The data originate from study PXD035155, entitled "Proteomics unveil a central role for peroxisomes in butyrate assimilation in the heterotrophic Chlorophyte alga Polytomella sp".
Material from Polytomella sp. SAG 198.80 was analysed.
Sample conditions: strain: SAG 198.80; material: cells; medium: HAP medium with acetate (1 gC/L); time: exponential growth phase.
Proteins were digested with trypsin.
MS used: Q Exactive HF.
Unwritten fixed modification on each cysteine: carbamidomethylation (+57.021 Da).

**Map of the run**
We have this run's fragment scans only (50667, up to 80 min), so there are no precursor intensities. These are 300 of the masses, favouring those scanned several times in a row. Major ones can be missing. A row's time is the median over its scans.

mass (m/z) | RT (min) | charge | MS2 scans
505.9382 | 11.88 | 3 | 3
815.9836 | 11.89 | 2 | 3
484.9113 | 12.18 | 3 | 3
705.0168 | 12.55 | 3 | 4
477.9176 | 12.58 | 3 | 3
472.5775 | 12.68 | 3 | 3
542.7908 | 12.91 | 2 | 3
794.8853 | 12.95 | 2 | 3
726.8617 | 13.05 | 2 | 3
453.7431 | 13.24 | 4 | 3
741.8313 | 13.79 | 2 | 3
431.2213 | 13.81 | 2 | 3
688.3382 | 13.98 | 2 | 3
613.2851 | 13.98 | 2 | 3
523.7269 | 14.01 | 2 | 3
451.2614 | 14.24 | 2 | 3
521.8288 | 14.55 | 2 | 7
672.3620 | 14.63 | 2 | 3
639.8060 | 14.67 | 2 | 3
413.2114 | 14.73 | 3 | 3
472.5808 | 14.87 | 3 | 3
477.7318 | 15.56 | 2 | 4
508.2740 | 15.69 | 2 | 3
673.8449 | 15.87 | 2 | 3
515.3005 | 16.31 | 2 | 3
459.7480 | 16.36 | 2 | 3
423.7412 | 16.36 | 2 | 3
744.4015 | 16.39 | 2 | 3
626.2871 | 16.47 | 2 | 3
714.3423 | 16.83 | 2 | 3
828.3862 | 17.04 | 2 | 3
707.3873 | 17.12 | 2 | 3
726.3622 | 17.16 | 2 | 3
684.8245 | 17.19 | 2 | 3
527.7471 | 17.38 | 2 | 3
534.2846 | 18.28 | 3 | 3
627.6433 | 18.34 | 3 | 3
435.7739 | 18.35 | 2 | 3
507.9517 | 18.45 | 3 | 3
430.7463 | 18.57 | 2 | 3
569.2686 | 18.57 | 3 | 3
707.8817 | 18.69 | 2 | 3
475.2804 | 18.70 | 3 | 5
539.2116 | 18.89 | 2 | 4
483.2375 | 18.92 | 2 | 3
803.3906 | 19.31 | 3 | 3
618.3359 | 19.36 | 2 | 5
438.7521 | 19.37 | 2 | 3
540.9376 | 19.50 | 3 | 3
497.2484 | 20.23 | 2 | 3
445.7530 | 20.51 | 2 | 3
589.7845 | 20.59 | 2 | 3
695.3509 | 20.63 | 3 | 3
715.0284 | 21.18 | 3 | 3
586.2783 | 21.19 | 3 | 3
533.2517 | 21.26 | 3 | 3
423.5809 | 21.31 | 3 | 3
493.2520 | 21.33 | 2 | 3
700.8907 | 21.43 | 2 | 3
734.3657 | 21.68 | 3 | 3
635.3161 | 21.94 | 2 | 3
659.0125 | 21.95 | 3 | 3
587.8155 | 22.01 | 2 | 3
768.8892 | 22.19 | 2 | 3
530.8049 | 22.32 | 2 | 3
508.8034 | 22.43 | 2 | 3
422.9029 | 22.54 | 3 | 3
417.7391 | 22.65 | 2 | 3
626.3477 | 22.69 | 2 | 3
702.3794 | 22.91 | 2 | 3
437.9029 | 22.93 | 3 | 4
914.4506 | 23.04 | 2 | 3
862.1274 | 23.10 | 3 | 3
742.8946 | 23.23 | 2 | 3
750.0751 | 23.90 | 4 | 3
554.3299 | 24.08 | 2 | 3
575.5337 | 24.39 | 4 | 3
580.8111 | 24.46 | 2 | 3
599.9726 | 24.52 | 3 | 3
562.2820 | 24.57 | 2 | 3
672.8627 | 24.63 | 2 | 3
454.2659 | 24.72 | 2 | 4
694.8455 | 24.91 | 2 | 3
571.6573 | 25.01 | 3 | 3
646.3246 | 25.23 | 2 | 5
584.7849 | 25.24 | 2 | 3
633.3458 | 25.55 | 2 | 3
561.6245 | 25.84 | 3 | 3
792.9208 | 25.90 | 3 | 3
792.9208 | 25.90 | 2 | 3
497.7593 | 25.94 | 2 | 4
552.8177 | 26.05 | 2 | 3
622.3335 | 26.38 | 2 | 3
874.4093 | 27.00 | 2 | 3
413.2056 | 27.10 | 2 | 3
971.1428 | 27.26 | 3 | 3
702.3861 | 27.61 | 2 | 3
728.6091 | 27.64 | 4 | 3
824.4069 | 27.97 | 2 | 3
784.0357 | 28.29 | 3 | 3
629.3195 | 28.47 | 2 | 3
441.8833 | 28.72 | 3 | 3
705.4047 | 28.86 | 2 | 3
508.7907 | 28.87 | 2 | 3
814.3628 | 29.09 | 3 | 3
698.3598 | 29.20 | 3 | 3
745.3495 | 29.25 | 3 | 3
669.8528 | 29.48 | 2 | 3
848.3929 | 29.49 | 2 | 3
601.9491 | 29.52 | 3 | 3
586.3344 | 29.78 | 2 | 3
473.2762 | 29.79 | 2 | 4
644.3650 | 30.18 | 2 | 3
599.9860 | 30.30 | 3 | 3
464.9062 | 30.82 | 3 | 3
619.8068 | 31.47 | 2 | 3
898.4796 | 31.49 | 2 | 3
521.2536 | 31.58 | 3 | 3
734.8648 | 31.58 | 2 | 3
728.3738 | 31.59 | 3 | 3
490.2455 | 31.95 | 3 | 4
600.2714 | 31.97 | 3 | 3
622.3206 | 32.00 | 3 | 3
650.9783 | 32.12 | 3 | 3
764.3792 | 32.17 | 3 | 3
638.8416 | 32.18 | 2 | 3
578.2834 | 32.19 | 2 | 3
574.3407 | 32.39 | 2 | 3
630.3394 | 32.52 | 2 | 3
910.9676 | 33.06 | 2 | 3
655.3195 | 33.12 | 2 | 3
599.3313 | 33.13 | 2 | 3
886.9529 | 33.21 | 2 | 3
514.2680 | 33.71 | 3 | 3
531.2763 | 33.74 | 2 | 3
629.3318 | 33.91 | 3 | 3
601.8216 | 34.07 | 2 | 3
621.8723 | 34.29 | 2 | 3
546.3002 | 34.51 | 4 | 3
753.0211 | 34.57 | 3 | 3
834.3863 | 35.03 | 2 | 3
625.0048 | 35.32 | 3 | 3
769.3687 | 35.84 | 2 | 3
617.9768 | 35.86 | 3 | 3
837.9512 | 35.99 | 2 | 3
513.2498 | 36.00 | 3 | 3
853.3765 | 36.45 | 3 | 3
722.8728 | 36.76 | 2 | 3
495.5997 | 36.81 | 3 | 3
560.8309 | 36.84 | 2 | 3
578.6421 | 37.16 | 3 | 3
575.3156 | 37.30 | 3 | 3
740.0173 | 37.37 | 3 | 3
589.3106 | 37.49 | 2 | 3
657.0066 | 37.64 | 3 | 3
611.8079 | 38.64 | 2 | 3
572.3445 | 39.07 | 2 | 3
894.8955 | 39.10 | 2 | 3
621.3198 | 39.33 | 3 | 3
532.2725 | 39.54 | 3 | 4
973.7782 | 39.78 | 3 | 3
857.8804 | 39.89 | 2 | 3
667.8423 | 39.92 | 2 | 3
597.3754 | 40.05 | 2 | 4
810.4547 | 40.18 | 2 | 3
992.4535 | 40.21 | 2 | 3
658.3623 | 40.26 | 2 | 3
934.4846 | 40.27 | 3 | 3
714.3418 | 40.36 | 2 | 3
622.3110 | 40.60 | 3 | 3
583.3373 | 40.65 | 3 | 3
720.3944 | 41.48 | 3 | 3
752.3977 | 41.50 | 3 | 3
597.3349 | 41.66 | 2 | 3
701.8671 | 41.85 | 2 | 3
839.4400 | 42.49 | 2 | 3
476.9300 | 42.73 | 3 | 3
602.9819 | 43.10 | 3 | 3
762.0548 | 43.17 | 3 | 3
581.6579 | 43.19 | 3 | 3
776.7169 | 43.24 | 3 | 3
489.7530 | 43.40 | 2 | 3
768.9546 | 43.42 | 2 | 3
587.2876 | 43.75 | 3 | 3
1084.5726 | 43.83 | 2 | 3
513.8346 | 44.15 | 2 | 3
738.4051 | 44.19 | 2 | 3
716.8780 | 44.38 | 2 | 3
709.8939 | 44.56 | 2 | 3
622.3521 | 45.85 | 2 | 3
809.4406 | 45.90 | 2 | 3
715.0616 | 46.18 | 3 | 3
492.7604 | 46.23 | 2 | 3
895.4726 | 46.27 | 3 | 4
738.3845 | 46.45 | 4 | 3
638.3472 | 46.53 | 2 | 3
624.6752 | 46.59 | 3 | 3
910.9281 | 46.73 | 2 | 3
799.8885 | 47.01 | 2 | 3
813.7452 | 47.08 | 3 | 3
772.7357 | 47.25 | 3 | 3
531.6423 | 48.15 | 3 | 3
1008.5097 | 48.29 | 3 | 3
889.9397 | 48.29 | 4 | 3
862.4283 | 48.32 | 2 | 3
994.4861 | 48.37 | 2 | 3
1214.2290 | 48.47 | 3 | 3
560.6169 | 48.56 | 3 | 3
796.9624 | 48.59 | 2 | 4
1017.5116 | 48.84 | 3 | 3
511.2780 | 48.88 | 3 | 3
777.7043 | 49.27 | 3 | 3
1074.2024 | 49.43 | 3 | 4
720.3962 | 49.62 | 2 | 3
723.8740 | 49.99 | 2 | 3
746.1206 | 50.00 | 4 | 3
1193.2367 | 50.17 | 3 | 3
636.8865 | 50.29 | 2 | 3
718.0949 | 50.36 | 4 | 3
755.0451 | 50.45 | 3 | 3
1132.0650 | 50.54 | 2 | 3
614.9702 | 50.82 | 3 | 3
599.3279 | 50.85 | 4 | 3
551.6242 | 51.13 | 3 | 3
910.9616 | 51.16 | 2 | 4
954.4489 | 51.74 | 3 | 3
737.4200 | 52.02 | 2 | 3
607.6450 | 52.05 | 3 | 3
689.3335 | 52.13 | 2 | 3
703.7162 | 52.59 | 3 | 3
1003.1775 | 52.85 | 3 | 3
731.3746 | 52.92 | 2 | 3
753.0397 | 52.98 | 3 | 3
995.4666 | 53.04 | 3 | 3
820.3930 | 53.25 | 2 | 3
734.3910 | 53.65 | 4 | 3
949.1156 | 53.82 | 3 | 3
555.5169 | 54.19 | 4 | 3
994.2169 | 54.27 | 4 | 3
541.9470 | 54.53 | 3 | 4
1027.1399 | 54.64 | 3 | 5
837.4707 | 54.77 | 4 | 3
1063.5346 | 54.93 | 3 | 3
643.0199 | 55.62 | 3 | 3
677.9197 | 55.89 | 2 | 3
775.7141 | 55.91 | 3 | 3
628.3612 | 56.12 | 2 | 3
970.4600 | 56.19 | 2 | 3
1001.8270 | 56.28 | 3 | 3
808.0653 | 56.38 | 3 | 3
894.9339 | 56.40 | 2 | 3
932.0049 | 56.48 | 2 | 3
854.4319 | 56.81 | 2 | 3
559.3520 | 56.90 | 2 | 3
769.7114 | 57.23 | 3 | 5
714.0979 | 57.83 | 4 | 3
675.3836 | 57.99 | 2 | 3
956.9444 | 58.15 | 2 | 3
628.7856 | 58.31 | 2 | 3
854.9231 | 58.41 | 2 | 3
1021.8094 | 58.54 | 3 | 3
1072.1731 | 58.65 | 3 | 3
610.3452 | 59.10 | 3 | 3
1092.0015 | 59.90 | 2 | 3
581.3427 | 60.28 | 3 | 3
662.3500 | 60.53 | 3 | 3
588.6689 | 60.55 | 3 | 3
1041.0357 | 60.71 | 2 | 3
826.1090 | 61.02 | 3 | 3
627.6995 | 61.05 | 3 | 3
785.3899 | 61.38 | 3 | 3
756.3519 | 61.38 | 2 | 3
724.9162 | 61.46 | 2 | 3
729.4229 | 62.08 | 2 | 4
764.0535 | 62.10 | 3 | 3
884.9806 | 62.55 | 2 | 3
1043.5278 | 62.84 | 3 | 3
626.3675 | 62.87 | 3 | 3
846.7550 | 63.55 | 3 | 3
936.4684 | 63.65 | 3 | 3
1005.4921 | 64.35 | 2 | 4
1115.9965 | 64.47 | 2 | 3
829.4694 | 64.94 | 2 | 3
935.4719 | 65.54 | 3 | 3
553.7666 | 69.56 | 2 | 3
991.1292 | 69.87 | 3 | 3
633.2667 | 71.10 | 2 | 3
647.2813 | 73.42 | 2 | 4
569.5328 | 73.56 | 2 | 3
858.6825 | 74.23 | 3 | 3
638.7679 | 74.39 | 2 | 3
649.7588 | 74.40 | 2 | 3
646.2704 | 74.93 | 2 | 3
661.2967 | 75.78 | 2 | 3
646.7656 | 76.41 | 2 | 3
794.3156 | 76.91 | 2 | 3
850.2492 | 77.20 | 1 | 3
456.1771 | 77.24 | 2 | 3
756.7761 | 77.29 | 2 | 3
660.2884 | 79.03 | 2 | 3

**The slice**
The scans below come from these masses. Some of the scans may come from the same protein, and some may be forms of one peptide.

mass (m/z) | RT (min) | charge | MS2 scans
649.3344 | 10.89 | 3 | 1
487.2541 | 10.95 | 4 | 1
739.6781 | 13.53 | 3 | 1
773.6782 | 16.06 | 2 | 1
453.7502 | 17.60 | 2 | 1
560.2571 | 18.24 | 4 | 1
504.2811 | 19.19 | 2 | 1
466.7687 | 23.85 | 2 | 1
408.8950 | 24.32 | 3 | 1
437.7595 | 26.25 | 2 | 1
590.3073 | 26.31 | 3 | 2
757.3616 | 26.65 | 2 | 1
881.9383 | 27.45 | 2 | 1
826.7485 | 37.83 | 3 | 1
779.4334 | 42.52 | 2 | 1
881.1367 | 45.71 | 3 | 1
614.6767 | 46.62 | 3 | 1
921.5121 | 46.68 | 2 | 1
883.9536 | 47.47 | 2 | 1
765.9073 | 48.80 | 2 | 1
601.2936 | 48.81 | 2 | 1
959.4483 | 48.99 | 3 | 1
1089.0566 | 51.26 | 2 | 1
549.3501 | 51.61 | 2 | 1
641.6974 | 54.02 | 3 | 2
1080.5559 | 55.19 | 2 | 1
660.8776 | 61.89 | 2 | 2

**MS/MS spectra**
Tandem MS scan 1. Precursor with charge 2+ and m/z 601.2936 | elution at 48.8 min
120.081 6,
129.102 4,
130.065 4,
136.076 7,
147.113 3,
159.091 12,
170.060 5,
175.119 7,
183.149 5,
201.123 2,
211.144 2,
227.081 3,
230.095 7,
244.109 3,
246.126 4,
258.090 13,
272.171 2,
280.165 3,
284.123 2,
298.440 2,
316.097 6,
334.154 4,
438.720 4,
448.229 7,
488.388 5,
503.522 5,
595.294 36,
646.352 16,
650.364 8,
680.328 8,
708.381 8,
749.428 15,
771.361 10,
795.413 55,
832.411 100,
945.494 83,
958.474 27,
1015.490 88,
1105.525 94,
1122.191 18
Candidate: WGYSIFWSR (confidence 99%)
Source protein: SET domain-containing protein (PPAR00522_LOCUS8263, A0A7S0YEG9, Polytomella parva)
Fragment annotation: y1+ at 175.12; y3+ at 448.23; y4+ at 595.29; y5+ at 708.38; y6+ at 795.41; y7+ at 958.47; y8+ at 1015.49; b2+ at 244.11; immonium F at 120.08; immonium Y at 136.08; immonium W at 159.09

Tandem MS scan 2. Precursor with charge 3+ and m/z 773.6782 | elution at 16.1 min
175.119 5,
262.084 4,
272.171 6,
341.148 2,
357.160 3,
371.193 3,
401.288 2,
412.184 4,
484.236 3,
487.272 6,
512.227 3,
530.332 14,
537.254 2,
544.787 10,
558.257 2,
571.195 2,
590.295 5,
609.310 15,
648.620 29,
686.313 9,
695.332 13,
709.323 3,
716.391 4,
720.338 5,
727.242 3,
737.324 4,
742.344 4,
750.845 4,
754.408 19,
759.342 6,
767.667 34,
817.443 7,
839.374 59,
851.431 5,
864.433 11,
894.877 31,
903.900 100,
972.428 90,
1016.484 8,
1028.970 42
Candidate: CTLHECQGDEDRTADELLR with an M+1 precursor (confidence 99%)
Source protein: GBF-interacting protein 1 N-terminal domain-containing protein (PPAR00522_LOCUS11381, A0A7S0V1V5, Polytomella parva)
Fragment annotation: y1+ at 175.12; y3+ at 401.29; y4+ at 530.33; y6+ at 716.39; y7+ at 817.44; y8++ at 487.27; y9++ at 544.79; y10++ at 609.31; y12++ at 695.33; y14++ at 839.37; y15++ at 903.90; y16++ at 972.43; y16+++ at 648.62; y17++ at 1028.97; y17+++ at 686.31; b2+ at 262.08; b4+ at 512.23; y13-NH3++ at 750.85; b3-H2O+ at 357.16; a4+ at 484.24; precursor-NH3+++ at 767.67

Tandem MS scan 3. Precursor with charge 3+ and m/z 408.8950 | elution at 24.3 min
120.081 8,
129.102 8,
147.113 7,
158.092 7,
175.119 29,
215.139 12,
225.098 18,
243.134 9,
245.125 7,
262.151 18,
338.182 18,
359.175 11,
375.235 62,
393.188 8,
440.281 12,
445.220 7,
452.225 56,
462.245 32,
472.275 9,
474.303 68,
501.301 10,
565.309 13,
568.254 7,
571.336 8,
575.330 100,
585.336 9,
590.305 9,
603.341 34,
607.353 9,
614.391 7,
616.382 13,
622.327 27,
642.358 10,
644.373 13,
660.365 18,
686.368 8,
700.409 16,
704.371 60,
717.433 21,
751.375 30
Candidate: SHLNLGEVLSR (confidence 99%)
Source protein: SET domain-containing protein (PPAR00522_LOCUS8263, A0A7S0YEG9, Polytomella parva)
Fragment annotation: y1+ at 175.12; y2+ at 262.15; y3+ at 375.24; y4+ at 474.30; y5+ at 603.34; y6+ at 660.37; b2+ at 225.10; b3+ at 338.18; b4+ at 452.23; b5+ at 565.31; b6+ at 622.33; b7+ at 751.38; y1-NH3+ at 158.09; y2-NH3+ at 245.13; y5-H2O+ at 585.34; y6-H2O+ at 642.36

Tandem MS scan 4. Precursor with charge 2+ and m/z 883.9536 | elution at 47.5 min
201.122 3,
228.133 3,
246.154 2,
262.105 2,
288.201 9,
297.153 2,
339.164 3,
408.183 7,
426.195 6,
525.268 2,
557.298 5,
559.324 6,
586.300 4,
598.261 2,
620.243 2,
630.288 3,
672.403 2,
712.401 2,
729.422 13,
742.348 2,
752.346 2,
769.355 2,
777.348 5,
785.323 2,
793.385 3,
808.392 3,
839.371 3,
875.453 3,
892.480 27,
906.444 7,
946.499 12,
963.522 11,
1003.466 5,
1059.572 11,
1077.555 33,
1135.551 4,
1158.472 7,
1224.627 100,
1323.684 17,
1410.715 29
Candidate: EVQSVFNAYGIGVDLR (confidence 99%)
Source protein: DNA-directed RNA polymerase I subunit RPA1 (PPAR00522_LOCUS10163, A0A7S0UZU6, Polytomella parva)
Fragment annotation: y2+ at 288.20; y5+ at 559.32; y6+ at 672.40; y7+ at 729.42; y8+ at 892.48; y9+ at 963.52; y10+ at 1077.56; y11+ at 1224.63; y12+ at 1323.68; y13+ at 1410.72; y7-NH3+ at 712.40; y9-NH3+ at 946.50; y10-H2O+ at 1059.57; b3-H2O+ at 339.16; b4-H2O+ at 426.20; b5-H2O+ at 525.27; a2+ at 201.12; precursor-NH3++ at 875.45; int. VQ at 228.13

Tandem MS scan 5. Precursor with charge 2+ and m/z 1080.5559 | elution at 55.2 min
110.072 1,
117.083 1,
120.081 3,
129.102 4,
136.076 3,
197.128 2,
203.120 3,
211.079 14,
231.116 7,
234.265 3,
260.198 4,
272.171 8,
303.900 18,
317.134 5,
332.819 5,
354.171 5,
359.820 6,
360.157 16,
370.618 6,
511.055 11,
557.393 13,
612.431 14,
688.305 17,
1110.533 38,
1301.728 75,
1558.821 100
Candidate: VMELEGAEGTGTLEADLALLK (confidence 90%)
Source protein: SET domain-containing protein (PPAR00522_LOCUS8263, A0A7S0YEG9, Polytomella parva)
Fragment annotation: y2+ at 260.20; y5+ at 557.39; y13+ at 1301.73; y16+ at 1558.82; b2+ at 231.12; b3+ at 360.16; y1-H2O+ at 129.10; a2+ at 203.12

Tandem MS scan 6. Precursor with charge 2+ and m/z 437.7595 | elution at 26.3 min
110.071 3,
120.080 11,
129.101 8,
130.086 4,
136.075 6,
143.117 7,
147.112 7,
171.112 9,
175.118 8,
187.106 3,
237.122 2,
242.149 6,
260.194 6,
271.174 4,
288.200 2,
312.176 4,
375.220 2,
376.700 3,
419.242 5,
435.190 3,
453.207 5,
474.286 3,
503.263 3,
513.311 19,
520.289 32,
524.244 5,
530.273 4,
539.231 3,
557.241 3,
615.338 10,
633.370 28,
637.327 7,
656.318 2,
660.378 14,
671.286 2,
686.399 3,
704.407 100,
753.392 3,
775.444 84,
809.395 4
Candidate: VAALTMLR (confidence 99%)
Source protein: DNA-directed RNA polymerase I subunit RPA1 (PPAR00522_LOCUS10163, A0A7S0UZU6, Polytomella parva)
Fragment annotation: y1+ at 175.12; y2+ at 288.20; y3+ at 419.24; y4+ at 520.29; y5+ at 633.37; y6+ at 704.41; y7+ at 775.44; b2+ at 171.11; b3+ at 242.15; y2-NH3+ at 271.17; y4-NH3+ at 503.26; y6-H2O+ at 686.40; a2+ at 143.12

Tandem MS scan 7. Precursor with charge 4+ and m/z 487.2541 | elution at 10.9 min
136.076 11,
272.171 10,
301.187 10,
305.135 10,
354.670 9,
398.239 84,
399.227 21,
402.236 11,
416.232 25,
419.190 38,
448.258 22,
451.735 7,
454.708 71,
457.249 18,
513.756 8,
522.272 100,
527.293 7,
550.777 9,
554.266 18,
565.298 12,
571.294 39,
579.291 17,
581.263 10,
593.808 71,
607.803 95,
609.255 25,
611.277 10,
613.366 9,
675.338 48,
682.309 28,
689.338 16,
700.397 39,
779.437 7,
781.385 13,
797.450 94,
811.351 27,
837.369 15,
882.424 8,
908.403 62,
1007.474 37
Candidate: AAPESSAHVEAVPSSKPPGK (confidence 90%)
Source protein: GBF-interacting protein 1 N-terminal domain-containing protein (PPAR00522_LOCUS11381, A0A7S0V1V5, Polytomella parva)
Fragment annotation: y3+ at 301.19; y4+ at 398.24; y6+ at 613.37; y7+ at 700.40; y8+ at 797.45; y8++ at 399.23; y18++++ at 451.74; y8-H2O+ at 779.44

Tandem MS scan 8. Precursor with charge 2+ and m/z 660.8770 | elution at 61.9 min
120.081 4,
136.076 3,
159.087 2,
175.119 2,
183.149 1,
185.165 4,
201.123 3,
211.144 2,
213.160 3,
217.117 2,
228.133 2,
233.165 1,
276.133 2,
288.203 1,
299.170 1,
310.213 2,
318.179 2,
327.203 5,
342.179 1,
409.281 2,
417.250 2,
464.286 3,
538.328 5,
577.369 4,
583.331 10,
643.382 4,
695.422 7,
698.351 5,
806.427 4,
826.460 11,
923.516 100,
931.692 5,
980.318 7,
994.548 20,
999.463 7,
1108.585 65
Candidate: VLNAPMLFFLR (confidence 99%)
Source protein: ABC transporter (PPAR00522_LOCUS18049, A0A7S0VCE4, Polytomella parva)
Fragment annotation: y1+ at 175.12; y2+ at 288.20; y5+ at 695.42; y6+ at 826.46; y7+ at 923.52; y8+ at 994.55; y9+ at 1108.59; b2+ at 213.16; b3+ at 327.20; a2+ at 185.17; int. LN at 228.13; int. LNA at 299.17; immonium F at 120.08

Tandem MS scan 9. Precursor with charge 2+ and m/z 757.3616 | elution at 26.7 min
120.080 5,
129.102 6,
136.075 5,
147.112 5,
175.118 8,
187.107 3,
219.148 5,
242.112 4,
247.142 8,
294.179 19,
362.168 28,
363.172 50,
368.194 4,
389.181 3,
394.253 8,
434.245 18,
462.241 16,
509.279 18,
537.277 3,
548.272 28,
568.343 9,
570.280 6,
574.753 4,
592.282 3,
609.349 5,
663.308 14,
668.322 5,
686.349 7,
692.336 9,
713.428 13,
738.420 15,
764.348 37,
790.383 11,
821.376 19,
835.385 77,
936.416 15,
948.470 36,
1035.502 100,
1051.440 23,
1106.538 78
Candidate: ATSFASLATDATSNR with an M+1 precursor (confidence 99%)
Source protein: Uncharacterized protein (PPAR00522_LOCUS14883, A0A7S0V937, Polytomella parva)
Fragment annotation: y1+ at 175.12; y5+ at 548.27; y6+ at 663.31; y7+ at 764.35; y8+ at 835.39; y9+ at 948.47; y10+ at 1035.50; y11+ at 1106.54; b3-H2O+ at 242.11; b4-H2O+ at 389.18; immonium F at 120.08

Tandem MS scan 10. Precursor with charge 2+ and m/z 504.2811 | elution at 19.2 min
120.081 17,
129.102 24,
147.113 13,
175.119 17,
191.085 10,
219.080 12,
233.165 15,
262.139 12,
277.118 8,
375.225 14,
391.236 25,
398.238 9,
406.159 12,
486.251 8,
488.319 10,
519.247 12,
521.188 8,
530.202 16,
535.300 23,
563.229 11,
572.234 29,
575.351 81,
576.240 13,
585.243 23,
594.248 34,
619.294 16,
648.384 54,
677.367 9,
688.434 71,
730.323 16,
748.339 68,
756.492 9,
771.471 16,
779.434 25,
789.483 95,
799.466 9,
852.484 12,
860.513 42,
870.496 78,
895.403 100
Candidate: M(ox)ATISTLVR (confidence 99%)
Source protein: SET domain-containing protein (PPAR00522_LOCUS8263, A0A7S0YEG9, Polytomella parva)
Fragment annotation: y1+ at 175.12; y4+ at 488.32; y5+ at 575.35; y6+ at 688.43; y7+ at 789.48; y8+ at 860.51; b2+ at 219.08; y7-H2O+ at 771.47; a2+ at 191.09

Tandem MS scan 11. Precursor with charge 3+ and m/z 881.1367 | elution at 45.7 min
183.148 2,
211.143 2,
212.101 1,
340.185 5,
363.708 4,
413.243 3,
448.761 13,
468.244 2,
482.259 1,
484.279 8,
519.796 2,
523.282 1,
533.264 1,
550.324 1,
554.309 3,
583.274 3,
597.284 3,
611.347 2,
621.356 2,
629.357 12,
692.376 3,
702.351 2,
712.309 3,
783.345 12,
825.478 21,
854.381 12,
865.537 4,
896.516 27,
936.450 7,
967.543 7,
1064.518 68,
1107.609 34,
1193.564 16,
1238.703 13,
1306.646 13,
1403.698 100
Candidate: KGTALSAPVAAASLPIEPLAAEDFSSK (confidence 99%)
Source protein: GBF-interacting protein 1 N-terminal domain-containing protein (PPAR00522_LOCUS11381, A0A7S0V1V5, Polytomella parva)
Fragment annotation: y4+ at 468.24; y5+ at 583.27; y6+ at 712.31; y7+ at 783.35; y8+ at 854.38; y10+ at 1064.52; y11+ at 1193.56; y11++ at 597.28; y12+ at 1306.65; y13+ at 1403.70; y13++ at 702.35; b7+ at 629.36; b8++ at 363.71; b9+ at 825.48; b9++ at 413.24; b10+ at 896.52; b10++ at 448.76; b11+ at 967.54; b11++ at 484.28; b12++ at 519.80; b14+ at 1238.70; b7-H2O+ at 611.35; b13-H2O+ at 1107.61; b13-H2O++ at 554.31; int. LP-CO at 183.15; int. LP at 211.14; int. PIE at 340.19; int. PLAAE at 482.26; int. PIEPLA at 621.36

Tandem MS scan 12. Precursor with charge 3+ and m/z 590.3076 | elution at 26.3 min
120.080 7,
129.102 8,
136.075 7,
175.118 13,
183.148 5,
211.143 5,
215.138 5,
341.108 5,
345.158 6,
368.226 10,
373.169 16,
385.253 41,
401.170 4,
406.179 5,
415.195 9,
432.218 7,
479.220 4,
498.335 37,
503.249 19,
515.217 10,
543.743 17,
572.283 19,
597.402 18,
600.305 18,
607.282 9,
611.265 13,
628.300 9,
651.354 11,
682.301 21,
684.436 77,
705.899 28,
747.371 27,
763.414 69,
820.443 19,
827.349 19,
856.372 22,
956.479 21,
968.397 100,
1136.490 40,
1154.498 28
Candidate: ENDLNREDVSVIPIR (confidence 99%)
Source protein: SET domain-containing protein (PPAR00522_LOCUS8263, A0A7S0YEG9, Polytomella parva)
Fragment annotation: y1+ at 175.12; y3+ at 385.25; y4+ at 498.34; y5+ at 597.40; y6+ at 684.44; y12++ at 705.90; y13++ at 763.41; y14++ at 820.44; y3-NH3+ at 368.23; b3-H2O+ at 341.11; b8-H2O+ at 968.40; b10-H2O+ at 1154.50; int. IP-CO at 183.15; int. IP at 211.14; int. NRED at 515.22

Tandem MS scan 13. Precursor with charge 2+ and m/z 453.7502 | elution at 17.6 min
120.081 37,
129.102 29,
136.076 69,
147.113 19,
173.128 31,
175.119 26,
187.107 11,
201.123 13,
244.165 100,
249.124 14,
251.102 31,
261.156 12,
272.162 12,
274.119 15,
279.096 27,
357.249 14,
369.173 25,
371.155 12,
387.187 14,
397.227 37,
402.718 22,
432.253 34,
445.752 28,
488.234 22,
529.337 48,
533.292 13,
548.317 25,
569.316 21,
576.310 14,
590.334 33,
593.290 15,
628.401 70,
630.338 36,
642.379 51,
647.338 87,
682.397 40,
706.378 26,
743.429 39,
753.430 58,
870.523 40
Candidate: YDVATLPK (confidence 99%)
Source protein: ABC transporter (PPAR00522_LOCUS18049, A0A7S0VCE4, Polytomella parva)
Fragment annotation: y1+ at 147.11; y2+ at 244.17; y3+ at 357.25; y5+ at 529.34; y6+ at 628.40; y7+ at 743.43; b2+ at 279.10; y1-H2O+ at 129.10; a2+ at 251.10; int. VAT at 272.16; int. DVAT at 387.19; immonium Y at 136.08

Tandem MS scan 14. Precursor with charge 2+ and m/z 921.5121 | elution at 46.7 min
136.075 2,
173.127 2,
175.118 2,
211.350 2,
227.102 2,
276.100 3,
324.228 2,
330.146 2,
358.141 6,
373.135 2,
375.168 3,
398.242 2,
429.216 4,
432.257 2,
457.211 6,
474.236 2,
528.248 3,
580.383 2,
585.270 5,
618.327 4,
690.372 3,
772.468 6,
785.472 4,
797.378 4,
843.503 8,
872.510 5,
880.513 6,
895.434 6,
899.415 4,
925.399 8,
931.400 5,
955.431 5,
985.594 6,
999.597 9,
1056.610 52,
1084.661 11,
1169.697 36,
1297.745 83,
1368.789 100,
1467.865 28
Candidate: QM(ox)VVAGALGGVAGVAISGLR (confidence 99%)
Source protein: Uncharacterized protein (PPAR00522_LOCUS14883, A0A7S0V937, Polytomella parva)
Fragment annotation: y1+ at 175.12; y4+ at 432.26; y8+ at 772.47; y9+ at 843.50; y11+ at 999.60; y12+ at 1056.61; y13+ at 1169.70; y15+ at 1297.75; y16+ at 1368.79; y17+ at 1467.87; b2+ at 276.10; b3+ at 375.17; b4+ at 474.24; b3-NH3+ at 358.14; b4-NH3+ at 457.21; b5-NH3+ at 528.25; b6-NH3+ at 585.27

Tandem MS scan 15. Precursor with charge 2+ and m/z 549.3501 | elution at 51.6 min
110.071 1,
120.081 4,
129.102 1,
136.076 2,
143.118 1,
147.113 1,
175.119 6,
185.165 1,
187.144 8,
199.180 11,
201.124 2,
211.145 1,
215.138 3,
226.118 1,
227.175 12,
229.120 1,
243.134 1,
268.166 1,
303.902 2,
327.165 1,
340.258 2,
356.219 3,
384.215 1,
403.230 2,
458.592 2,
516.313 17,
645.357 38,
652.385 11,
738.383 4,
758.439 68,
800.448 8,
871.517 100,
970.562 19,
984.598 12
Candidate: LLILEIVER (confidence 99%)
Source protein: DNA-directed RNA polymerase I subunit RPA1 (PPAR00522_LOCUS10163, A0A7S0UZU6, Polytomella parva)
Fragment annotation: y1+ at 175.12; y3+ at 403.23; y4+ at 516.31; y5+ at 645.36; y6+ at 758.44; y7+ at 871.52; y8+ at 984.60; b2+ at 227.18; b3+ at 340.26; a2+ at 199.18; int. VE-CO at 201.12; int. LE-CO at 215.14; int. VE at 229.12; int. LE at 243.13; int. ILE at 356.22

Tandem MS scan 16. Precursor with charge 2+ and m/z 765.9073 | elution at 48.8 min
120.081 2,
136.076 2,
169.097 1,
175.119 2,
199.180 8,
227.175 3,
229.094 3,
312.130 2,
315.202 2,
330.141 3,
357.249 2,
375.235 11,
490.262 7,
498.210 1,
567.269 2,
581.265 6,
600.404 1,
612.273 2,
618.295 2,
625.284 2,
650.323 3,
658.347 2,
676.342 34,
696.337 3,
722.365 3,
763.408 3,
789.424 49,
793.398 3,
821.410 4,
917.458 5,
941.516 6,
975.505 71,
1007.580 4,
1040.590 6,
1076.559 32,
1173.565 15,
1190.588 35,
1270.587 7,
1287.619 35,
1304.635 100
Candidate: LINNTWLWDTVR (confidence 99%)
Source protein: Presequence protease mitochondrial-type C-terminal domain-containing protein (PPAR00522_LOCUS9113, A0A7S0UYD4, Polytomella parva)
Fragment annotation: y1+ at 175.12; y3+ at 375.24; y4+ at 490.26; y5+ at 676.34; y6+ at 789.42; y7+ at 975.51; y8+ at 1076.56; y9+ at 1190.59; y10+ at 1304.64; b2+ at 227.18; y9-NH3+ at 1173.57; y10-NH3+ at 1287.62; a2+ at 199.18; int. NN at 229.09; int. NNT-H2O at 312.13; int. NNT at 330.14

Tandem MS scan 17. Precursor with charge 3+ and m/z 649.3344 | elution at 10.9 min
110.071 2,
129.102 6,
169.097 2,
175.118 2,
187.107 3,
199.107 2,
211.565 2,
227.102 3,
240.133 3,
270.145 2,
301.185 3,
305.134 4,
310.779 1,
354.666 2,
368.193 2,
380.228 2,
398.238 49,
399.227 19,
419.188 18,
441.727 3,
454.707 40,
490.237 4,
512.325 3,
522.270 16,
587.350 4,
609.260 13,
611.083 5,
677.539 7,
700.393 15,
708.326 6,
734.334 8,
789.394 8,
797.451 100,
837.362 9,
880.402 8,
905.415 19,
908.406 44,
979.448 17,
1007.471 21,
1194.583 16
The same neutral mass as scan 7, at another charge and at about the same time. Shared peaks include that scan's y3+, y4+, y7+, y8+ and y8++.
Candidate: AAPESSAHVEAVPSSKPPGK (confidence 90%)
Source protein: GBF-interacting protein 1 N-terminal domain-containing protein (PPAR00522_LOCUS11381, A0A7S0V1V5, Polytomella parva)
Fragment annotation: y3+ at 301.19; y4+ at 398.24; y7+ at 700.39; y8+ at 797.45; y8++ at 399.23; b3+ at 240.13; b10+ at 979.45; y1-H2O+ at 129.10; y2-NH3+ at 187.11; y4-H2O+ at 380.23; int. AP at 169.10; int. PE-CO at 199.11; int. PE at 227.10; int. PESSAH at 609.26; immonium H at 110.07

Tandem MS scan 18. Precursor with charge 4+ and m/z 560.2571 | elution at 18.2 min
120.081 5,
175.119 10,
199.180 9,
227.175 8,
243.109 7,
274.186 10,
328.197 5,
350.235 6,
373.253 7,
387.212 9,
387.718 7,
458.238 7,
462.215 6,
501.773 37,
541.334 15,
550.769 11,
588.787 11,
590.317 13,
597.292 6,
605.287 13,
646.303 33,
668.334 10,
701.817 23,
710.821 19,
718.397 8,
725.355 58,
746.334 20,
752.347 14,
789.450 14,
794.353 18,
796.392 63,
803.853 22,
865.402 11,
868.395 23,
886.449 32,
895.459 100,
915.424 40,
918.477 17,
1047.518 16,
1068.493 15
Candidate: AGNLFEDAEDEEEAKKEGEK (confidence 99%)
Source protein: Presequence protease mitochondrial-type C-terminal domain-containing protein (PPAR00522_LOCUS9113, A0A7S0UYD4, Polytomella parva)
Fragment annotation: y4+ at 462.22; y5+ at 590.32; y6+ at 718.40; y7+ at 789.45; y8+ at 918.48; y9+ at 1047.52; y10++ at 588.79; y11++ at 646.30; y12++ at 710.82; y13++ at 746.33; y14++ at 803.85; y15++ at 868.40; b3+ at 243.11; y12-H2O++ at 701.82; immonium F at 120.08

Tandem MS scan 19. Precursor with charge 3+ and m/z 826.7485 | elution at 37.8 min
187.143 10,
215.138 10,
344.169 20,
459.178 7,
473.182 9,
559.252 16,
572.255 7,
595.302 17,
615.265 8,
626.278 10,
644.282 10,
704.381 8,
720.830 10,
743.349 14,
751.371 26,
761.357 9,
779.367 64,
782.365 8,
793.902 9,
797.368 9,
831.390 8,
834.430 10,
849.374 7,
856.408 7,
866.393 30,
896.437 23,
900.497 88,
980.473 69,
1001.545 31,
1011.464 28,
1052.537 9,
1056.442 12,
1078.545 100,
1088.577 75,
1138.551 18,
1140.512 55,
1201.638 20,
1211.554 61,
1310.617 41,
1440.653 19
Candidate: VSESASTVESSAAALSTPVEVESLK (confidence 60%)
Source protein: GBF-interacting protein 1 N-terminal domain-containing protein (PPAR00522_LOCUS11381, A0A7S0V1V5, Polytomella parva), if the peptide is right
Fragment annotation: y6+ at 704.38; y8+ at 900.50; y9+ at 1001.55; y10+ at 1088.58; b8+ at 761.36; b7-H2O+ at 644.28; b8-H2O+ at 743.35
Probable co-eluting peptide: LDDEVVLDSSAIMSR [z=2] - b4+ at 473.18; b5+ at 572.26; y7+ at 751.37; y8+ at 866.39; y10+ at 1078.55

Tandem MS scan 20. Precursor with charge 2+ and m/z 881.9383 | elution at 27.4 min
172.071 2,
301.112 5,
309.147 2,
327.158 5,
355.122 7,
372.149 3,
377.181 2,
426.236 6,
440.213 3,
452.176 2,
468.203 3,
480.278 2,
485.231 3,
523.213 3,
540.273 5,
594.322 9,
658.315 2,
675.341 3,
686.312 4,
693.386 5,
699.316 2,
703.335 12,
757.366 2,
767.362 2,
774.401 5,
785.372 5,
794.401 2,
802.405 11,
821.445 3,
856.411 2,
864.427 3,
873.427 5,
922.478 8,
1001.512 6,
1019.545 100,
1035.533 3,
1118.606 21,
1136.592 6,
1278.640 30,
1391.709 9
Candidate: GNEALCVPTQVNYVAK (confidence 99%)
Source protein: Presequence protease mitochondrial-type C-terminal domain-containing protein (PPAR00522_LOCUS9113, A0A7S0UYD4, Polytomella parva)
Fragment annotation: y4+ at 480.28; y5+ at 594.32; y6+ at 693.39; y7+ at 821.45; y9+ at 1019.55; y10+ at 1118.61; y11+ at 1278.64; b2+ at 172.07; b3+ at 301.11; b4+ at 372.15; b5+ at 485.23; b4-NH3+ at 355.12; b5-NH3+ at 468.20; precursor-NH3++ at 873.43; int. VNY at 377.18; int. PTQVN at 540.27; int. PTQVNY at 703.34

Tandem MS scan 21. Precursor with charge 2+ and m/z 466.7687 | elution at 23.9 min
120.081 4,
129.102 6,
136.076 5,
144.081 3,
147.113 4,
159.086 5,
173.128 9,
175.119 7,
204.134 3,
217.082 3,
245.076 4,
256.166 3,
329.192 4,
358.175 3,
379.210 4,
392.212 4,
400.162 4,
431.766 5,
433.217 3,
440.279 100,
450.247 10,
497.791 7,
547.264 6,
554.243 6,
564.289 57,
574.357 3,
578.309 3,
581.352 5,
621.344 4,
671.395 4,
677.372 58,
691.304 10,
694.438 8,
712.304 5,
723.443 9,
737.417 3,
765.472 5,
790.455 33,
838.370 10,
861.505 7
Candidate: AALLNAGFR (confidence 99%)
Source protein: tRNA (guanine(26)-N(2))-dimethyltransferase (PPAR00522_LOCUS9927, A0A7S0UWQ1, Polytomella parva)
Fragment annotation: y1+ at 175.12; y3+ at 379.21; y4+ at 450.25; y5+ at 564.29; y6+ at 677.37; y7+ at 790.46; b3+ at 256.17; y4-NH3+ at 433.22; y5-NH3+ at 547.26; immonium F at 120.08

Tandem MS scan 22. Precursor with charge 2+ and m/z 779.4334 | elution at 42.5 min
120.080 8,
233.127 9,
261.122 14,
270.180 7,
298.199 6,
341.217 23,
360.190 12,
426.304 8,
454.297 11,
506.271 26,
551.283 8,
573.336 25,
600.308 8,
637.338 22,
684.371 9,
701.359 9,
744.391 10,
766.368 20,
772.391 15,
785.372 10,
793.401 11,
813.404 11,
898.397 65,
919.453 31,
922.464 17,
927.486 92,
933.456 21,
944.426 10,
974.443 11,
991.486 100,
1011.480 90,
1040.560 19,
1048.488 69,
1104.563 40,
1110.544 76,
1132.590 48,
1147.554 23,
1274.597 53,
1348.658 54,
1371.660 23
Candidate: VGIAIIPQEPVM(ox)FK (confidence 90%)
Source protein: ABC transporter (PPAR00522_LOCUS18049, A0A7S0VCE4, Polytomella parva)
Fragment annotation: y5+ at 637.34; y6+ at 766.37; y8+ at 991.49; y9+ at 1104.56; b3+ at 270.18; b4+ at 341.22; b5+ at 454.30; y5-CH4SO+ at 573.34; y8-CH4SO+ at 927.49; y8-NH3+ at 974.44; a5+ at 426.30; immonium F at 120.08

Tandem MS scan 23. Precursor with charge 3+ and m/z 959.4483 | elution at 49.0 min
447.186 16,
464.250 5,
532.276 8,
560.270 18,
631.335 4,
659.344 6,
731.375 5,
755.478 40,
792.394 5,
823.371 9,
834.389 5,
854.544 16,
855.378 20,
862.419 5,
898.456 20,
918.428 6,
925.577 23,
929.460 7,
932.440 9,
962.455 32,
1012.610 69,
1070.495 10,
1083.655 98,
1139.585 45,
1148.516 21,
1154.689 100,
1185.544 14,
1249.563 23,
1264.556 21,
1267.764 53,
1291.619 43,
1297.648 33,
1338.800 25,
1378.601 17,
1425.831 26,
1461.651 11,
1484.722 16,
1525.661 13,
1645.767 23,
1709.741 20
Candidate: CPDTGSGFIMGGPIWSAPIHQQDFVR with an M+3 precursor (confidence 60%)
Source protein: tRNA (guanine(26)-N(2))-dimethyltransferase (PPAR00522_LOCUS9927, A0A7S0UWQ1, Polytomella parva), if the peptide is right
Fragment annotation: y6+ at 792.39; y7+ at 929.46; y9+ at 1139.59; y11+ at 1297.65

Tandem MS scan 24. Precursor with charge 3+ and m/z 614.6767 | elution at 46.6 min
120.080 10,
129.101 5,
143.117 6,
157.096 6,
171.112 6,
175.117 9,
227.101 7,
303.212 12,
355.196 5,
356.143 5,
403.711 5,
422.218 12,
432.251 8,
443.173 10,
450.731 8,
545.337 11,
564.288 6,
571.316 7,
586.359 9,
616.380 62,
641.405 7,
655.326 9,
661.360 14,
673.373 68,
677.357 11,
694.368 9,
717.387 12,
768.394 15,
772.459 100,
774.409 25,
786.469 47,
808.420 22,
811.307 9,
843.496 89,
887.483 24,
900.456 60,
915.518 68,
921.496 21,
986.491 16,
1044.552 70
The same neutral mass as scan 14, in a different charge state and at about the same time. Recurring here: that scan's y1+, y4+, y8+ and y9+.
Candidate: QM(ox)VVAGALGGVAGVAISGLR (confidence 90%)
Source protein: Uncharacterized protein (PPAR00522_LOCUS14883, A0A7S0V937, Polytomella parva)
Fragment annotation: y1+ at 175.12; y4+ at 432.25; y5+ at 545.34; y6+ at 616.38; y8+ at 772.46; y9+ at 843.50; b10+ at 900.46; b7-H2O+ at 655.33; b8-H2O+ at 768.39

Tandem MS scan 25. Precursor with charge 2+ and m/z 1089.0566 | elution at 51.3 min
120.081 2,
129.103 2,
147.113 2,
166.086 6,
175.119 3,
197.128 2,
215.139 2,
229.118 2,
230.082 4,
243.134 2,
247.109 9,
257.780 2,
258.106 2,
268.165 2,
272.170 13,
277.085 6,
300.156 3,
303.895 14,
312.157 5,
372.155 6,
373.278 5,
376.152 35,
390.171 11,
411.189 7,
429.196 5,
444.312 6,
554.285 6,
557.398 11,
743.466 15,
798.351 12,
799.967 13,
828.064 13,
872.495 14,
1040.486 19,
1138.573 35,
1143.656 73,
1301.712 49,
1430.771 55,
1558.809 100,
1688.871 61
Candidate: VM(ox)ELEGAEGTGTLEADLALLK with an M+1 precursor (confidence 99%)
Source protein: SET domain-containing protein (PPAR00522_LOCUS8263, A0A7S0YEG9, Polytomella parva)
Fragment annotation: y1+ at 147.11; y3+ at 373.28; y4+ at 444.31; y5+ at 557.40; y7+ at 743.47; y8+ at 872.50; y11+ at 1143.66; y13+ at 1301.71; y14+ at 1430.77; y16+ at 1558.81; b2+ at 247.11; b3+ at 376.15; y1-H2O+ at 129.10; int. TL-H2O at 197.13; int. TL at 215.14; int. DL at 229.12; int. EL at 243.13; int. EGA at 258.11; int. M(ox)E at 277.09; int. LEG at 300.16; int. ELEG at 429.20

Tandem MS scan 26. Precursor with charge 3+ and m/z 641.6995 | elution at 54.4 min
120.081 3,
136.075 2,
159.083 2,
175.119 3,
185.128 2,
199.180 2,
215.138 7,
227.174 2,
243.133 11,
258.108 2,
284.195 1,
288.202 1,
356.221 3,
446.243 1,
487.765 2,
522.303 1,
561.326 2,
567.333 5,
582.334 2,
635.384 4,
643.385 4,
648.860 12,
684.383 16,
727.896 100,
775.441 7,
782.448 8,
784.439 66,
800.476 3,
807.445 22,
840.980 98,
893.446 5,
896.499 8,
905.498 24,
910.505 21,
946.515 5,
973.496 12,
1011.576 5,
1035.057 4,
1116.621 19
Candidate: LELLSAYGLRPQFFLR (confidence 99%)
Source protein: SET domain-containing protein (PPAR00522_LOCUS8263, A0A7S0YEG9, Polytomella parva)
Fragment annotation: y1+ at 175.12; y2+ at 288.20; y4+ at 582.33; y6+ at 807.45; y9++ at 567.33; y10++ at 648.86; y11++ at 684.38; y12++ at 727.90; y13++ at 784.44; y14++ at 840.98; y15++ at 905.50; b2+ at 243.13; b3+ at 356.22; b10+ at 1116.62; y7-NH3+ at 946.52; y13-H2O++ at 775.44; y15-H2O++ at 896.50; a2+ at 215.14; int. LL-CO at 199.18; int. LL at 227.17; immonium F at 120.08; immonium Y at 136.08

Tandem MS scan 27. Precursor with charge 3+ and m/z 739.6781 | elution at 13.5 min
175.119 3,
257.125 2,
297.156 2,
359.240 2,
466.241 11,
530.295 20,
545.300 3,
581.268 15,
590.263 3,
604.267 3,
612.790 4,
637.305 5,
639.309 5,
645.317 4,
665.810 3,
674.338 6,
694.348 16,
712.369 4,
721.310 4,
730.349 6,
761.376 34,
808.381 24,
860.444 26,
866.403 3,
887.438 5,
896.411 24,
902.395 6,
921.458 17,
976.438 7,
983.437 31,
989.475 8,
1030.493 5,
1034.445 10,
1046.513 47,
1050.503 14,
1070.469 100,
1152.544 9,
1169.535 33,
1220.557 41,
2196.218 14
Candidate: AATATTSASGTQVSSSDIDYQR (confidence 90%)
Source protein: DNA-directed RNA polymerase I subunit RPA1 (PPAR00522_LOCUS10163, A0A7S0UZU6, Polytomella parva)
Fragment annotation: y1+ at 175.12; y3+ at 466.24; y4+ at 581.27; y5+ at 694.35; y7+ at 896.41; y8+ at 983.44; y9+ at 1070.47; y10+ at 1169.54; b4-H2O+ at 297.16; b12-H2O+ at 1030.49

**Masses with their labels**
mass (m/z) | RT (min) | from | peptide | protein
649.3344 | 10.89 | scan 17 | AAPESSAHVEAVPSSKPPGK | GBF-interacting protein 1 N-terminal domain-containing protein (A0A7S0V1V5)
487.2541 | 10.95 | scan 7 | AAPESSAHVEAVPSSKPPGK | GBF-interacting protein 1 N-terminal domain-containing protein (A0A7S0V1V5)
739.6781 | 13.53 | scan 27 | AATATTSASGTQVSSSDIDYQR | DNA-directed RNA polymerase I subunit RPA1 (A0A7S0UZU6)
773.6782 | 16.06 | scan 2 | CTLHECQGDEDRTADELLR with an M+1 precursor | GBF-interacting protein 1 N-terminal domain-containing protein (A0A7S0V1V5)
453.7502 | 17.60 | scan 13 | YDVATLPK | ABC transporter (A0A7S0VCE4)
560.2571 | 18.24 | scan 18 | AGNLFEDAEDEEEAKKEGEK | Presequence protease mitochondrial-type C-terminal domain-containing protein (A0A7S0UYD4)
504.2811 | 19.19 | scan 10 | M(ox)ATISTLVR | SET domain-containing protein (A0A7S0YEG9)
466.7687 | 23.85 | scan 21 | AALLNAGFR | tRNA (guanine(26)-N(2))-dimethyltransferase (A0A7S0UWQ1)
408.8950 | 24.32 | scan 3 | SHLNLGEVLSR | SET domain-containing protein (A0A7S0YEG9)
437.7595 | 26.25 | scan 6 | VAALTMLR | DNA-directed RNA polymerase I subunit RPA1 (A0A7S0UZU6)
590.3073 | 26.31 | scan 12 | ENDLNREDVSVIPIR | SET domain-containing protein (A0A7S0YEG9)
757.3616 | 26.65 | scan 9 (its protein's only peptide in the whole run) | ATSFASLATDATSNR with an M+1 precursor | Uncharacterized protein (A0A7S0V937) (rests on one peptide)
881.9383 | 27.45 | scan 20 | GNEALCVPTQVNYVAK | Presequence protease mitochondrial-type C-terminal domain-containing protein (A0A7S0UYD4)
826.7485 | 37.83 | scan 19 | VSESASTVESSAAALSTPVEVESLK (uncertain) | GBF-interacting protein 1 N-terminal domain-containing protein (A0A7S0V1V5), if the peptide is right
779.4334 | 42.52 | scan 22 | VGIAIIPQEPVM(ox)FK | ABC transporter (A0A7S0VCE4)
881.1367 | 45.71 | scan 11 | KGTALSAPVAAASLPIEPLAAEDFSSK | GBF-interacting protein 1 N-terminal domain-containing protein (A0A7S0V1V5)
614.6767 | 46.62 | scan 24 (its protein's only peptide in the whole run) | QM(ox)VVAGALGGVAGVAISGLR | Uncharacterized protein (A0A7S0V937) (rests on one peptide)
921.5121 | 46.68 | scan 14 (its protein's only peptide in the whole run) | QM(ox)VVAGALGGVAGVAISGLR | Uncharacterized protein (A0A7S0V937) (rests on one peptide)
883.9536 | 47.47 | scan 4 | EVQSVFNAYGIGVDLR | DNA-directed RNA polymerase I subunit RPA1 (A0A7S0UZU6)
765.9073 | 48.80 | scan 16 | LINNTWLWDTVR | Presequence protease mitochondrial-type C-terminal domain-containing protein (A0A7S0UYD4)
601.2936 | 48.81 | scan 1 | WGYSIFWSR | SET domain-containing protein (A0A7S0YEG9)
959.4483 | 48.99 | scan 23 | CPDTGSGFIMGGPIWSAPIHQQDFVR with an M+3 precursor (uncertain) | tRNA (guanine(26)-N(2))-dimethyltransferase (A0A7S0UWQ1), if the peptide is right
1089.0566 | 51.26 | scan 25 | VM(ox)ELEGAEGTGTLEADLALLK with an M+1 precursor | SET domain-containing protein (A0A7S0YEG9)
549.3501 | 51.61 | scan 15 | LLILEIVER | DNA-directed RNA polymerase I subunit RPA1 (A0A7S0UZU6)
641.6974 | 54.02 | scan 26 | LELLSAYGLRPQFFLR | SET domain-containing protein (A0A7S0YEG9)
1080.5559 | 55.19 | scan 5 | VMELEGAEGTGTLEADLALLK | SET domain-containing protein (A0A7S0YEG9)
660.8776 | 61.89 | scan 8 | VLNAPMLFFLR | ABC transporter (A0A7S0VCE4)

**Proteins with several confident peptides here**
- Scans 1, 3, 5, 10, 12, 25 and 26: 6 peptides of SET domain-containing protein (PPAR00522_LOCUS8263, A0A7S0YEG9, Polytomella parva). These scans cover residues 272-280, 411-426, 466-480, 484-494, 522-530 and 536-556 of its 617 residues.
- Scans 2, 7, 11 and 17: 3 peptides of GBF-interacting protein 1 N-terminal domain-containing protein (PPAR00522_LOCUS11381, A0A7S0V1V5, Polytomella parva). These scans cover residues 27-45, 155-174 and 317-343 of its 632 residues. Scan 19 may belong here too.
- Scans 4, 6, 15 and 27: 4 peptides of DNA-directed RNA polymerase I subunit RPA1 (PPAR00522_LOCUS10163, A0A7S0UZU6, Polytomella parva). These scans cover residues 121-142, 158-174 and 241-256 of its 336 residues.
- Scans 8, 13 and 22: 3 peptides of ABC transporter (PPAR00522_LOCUS18049, A0A7S0VCE4, Polytomella parva). These scans cover residues 6-13, 874-884 and 1219-1232 of its 1402 residues.
- Scans 9, 14 and 24: 2 peptides of Uncharacterized protein (PPAR00522_LOCUS14883, A0A7S0V937, Polytomella parva). These scans cover residues 63-77 and 226-245 of its 251 residues.
- Scans 16, 18 and 20: 3 peptides of Presequence protease mitochondrial-type C-terminal domain-containing protein (PPAR00522_LOCUS9113, A0A7S0UYD4, Polytomella parva). These scans cover residues 115-150 and 165-176 of its 232 residues.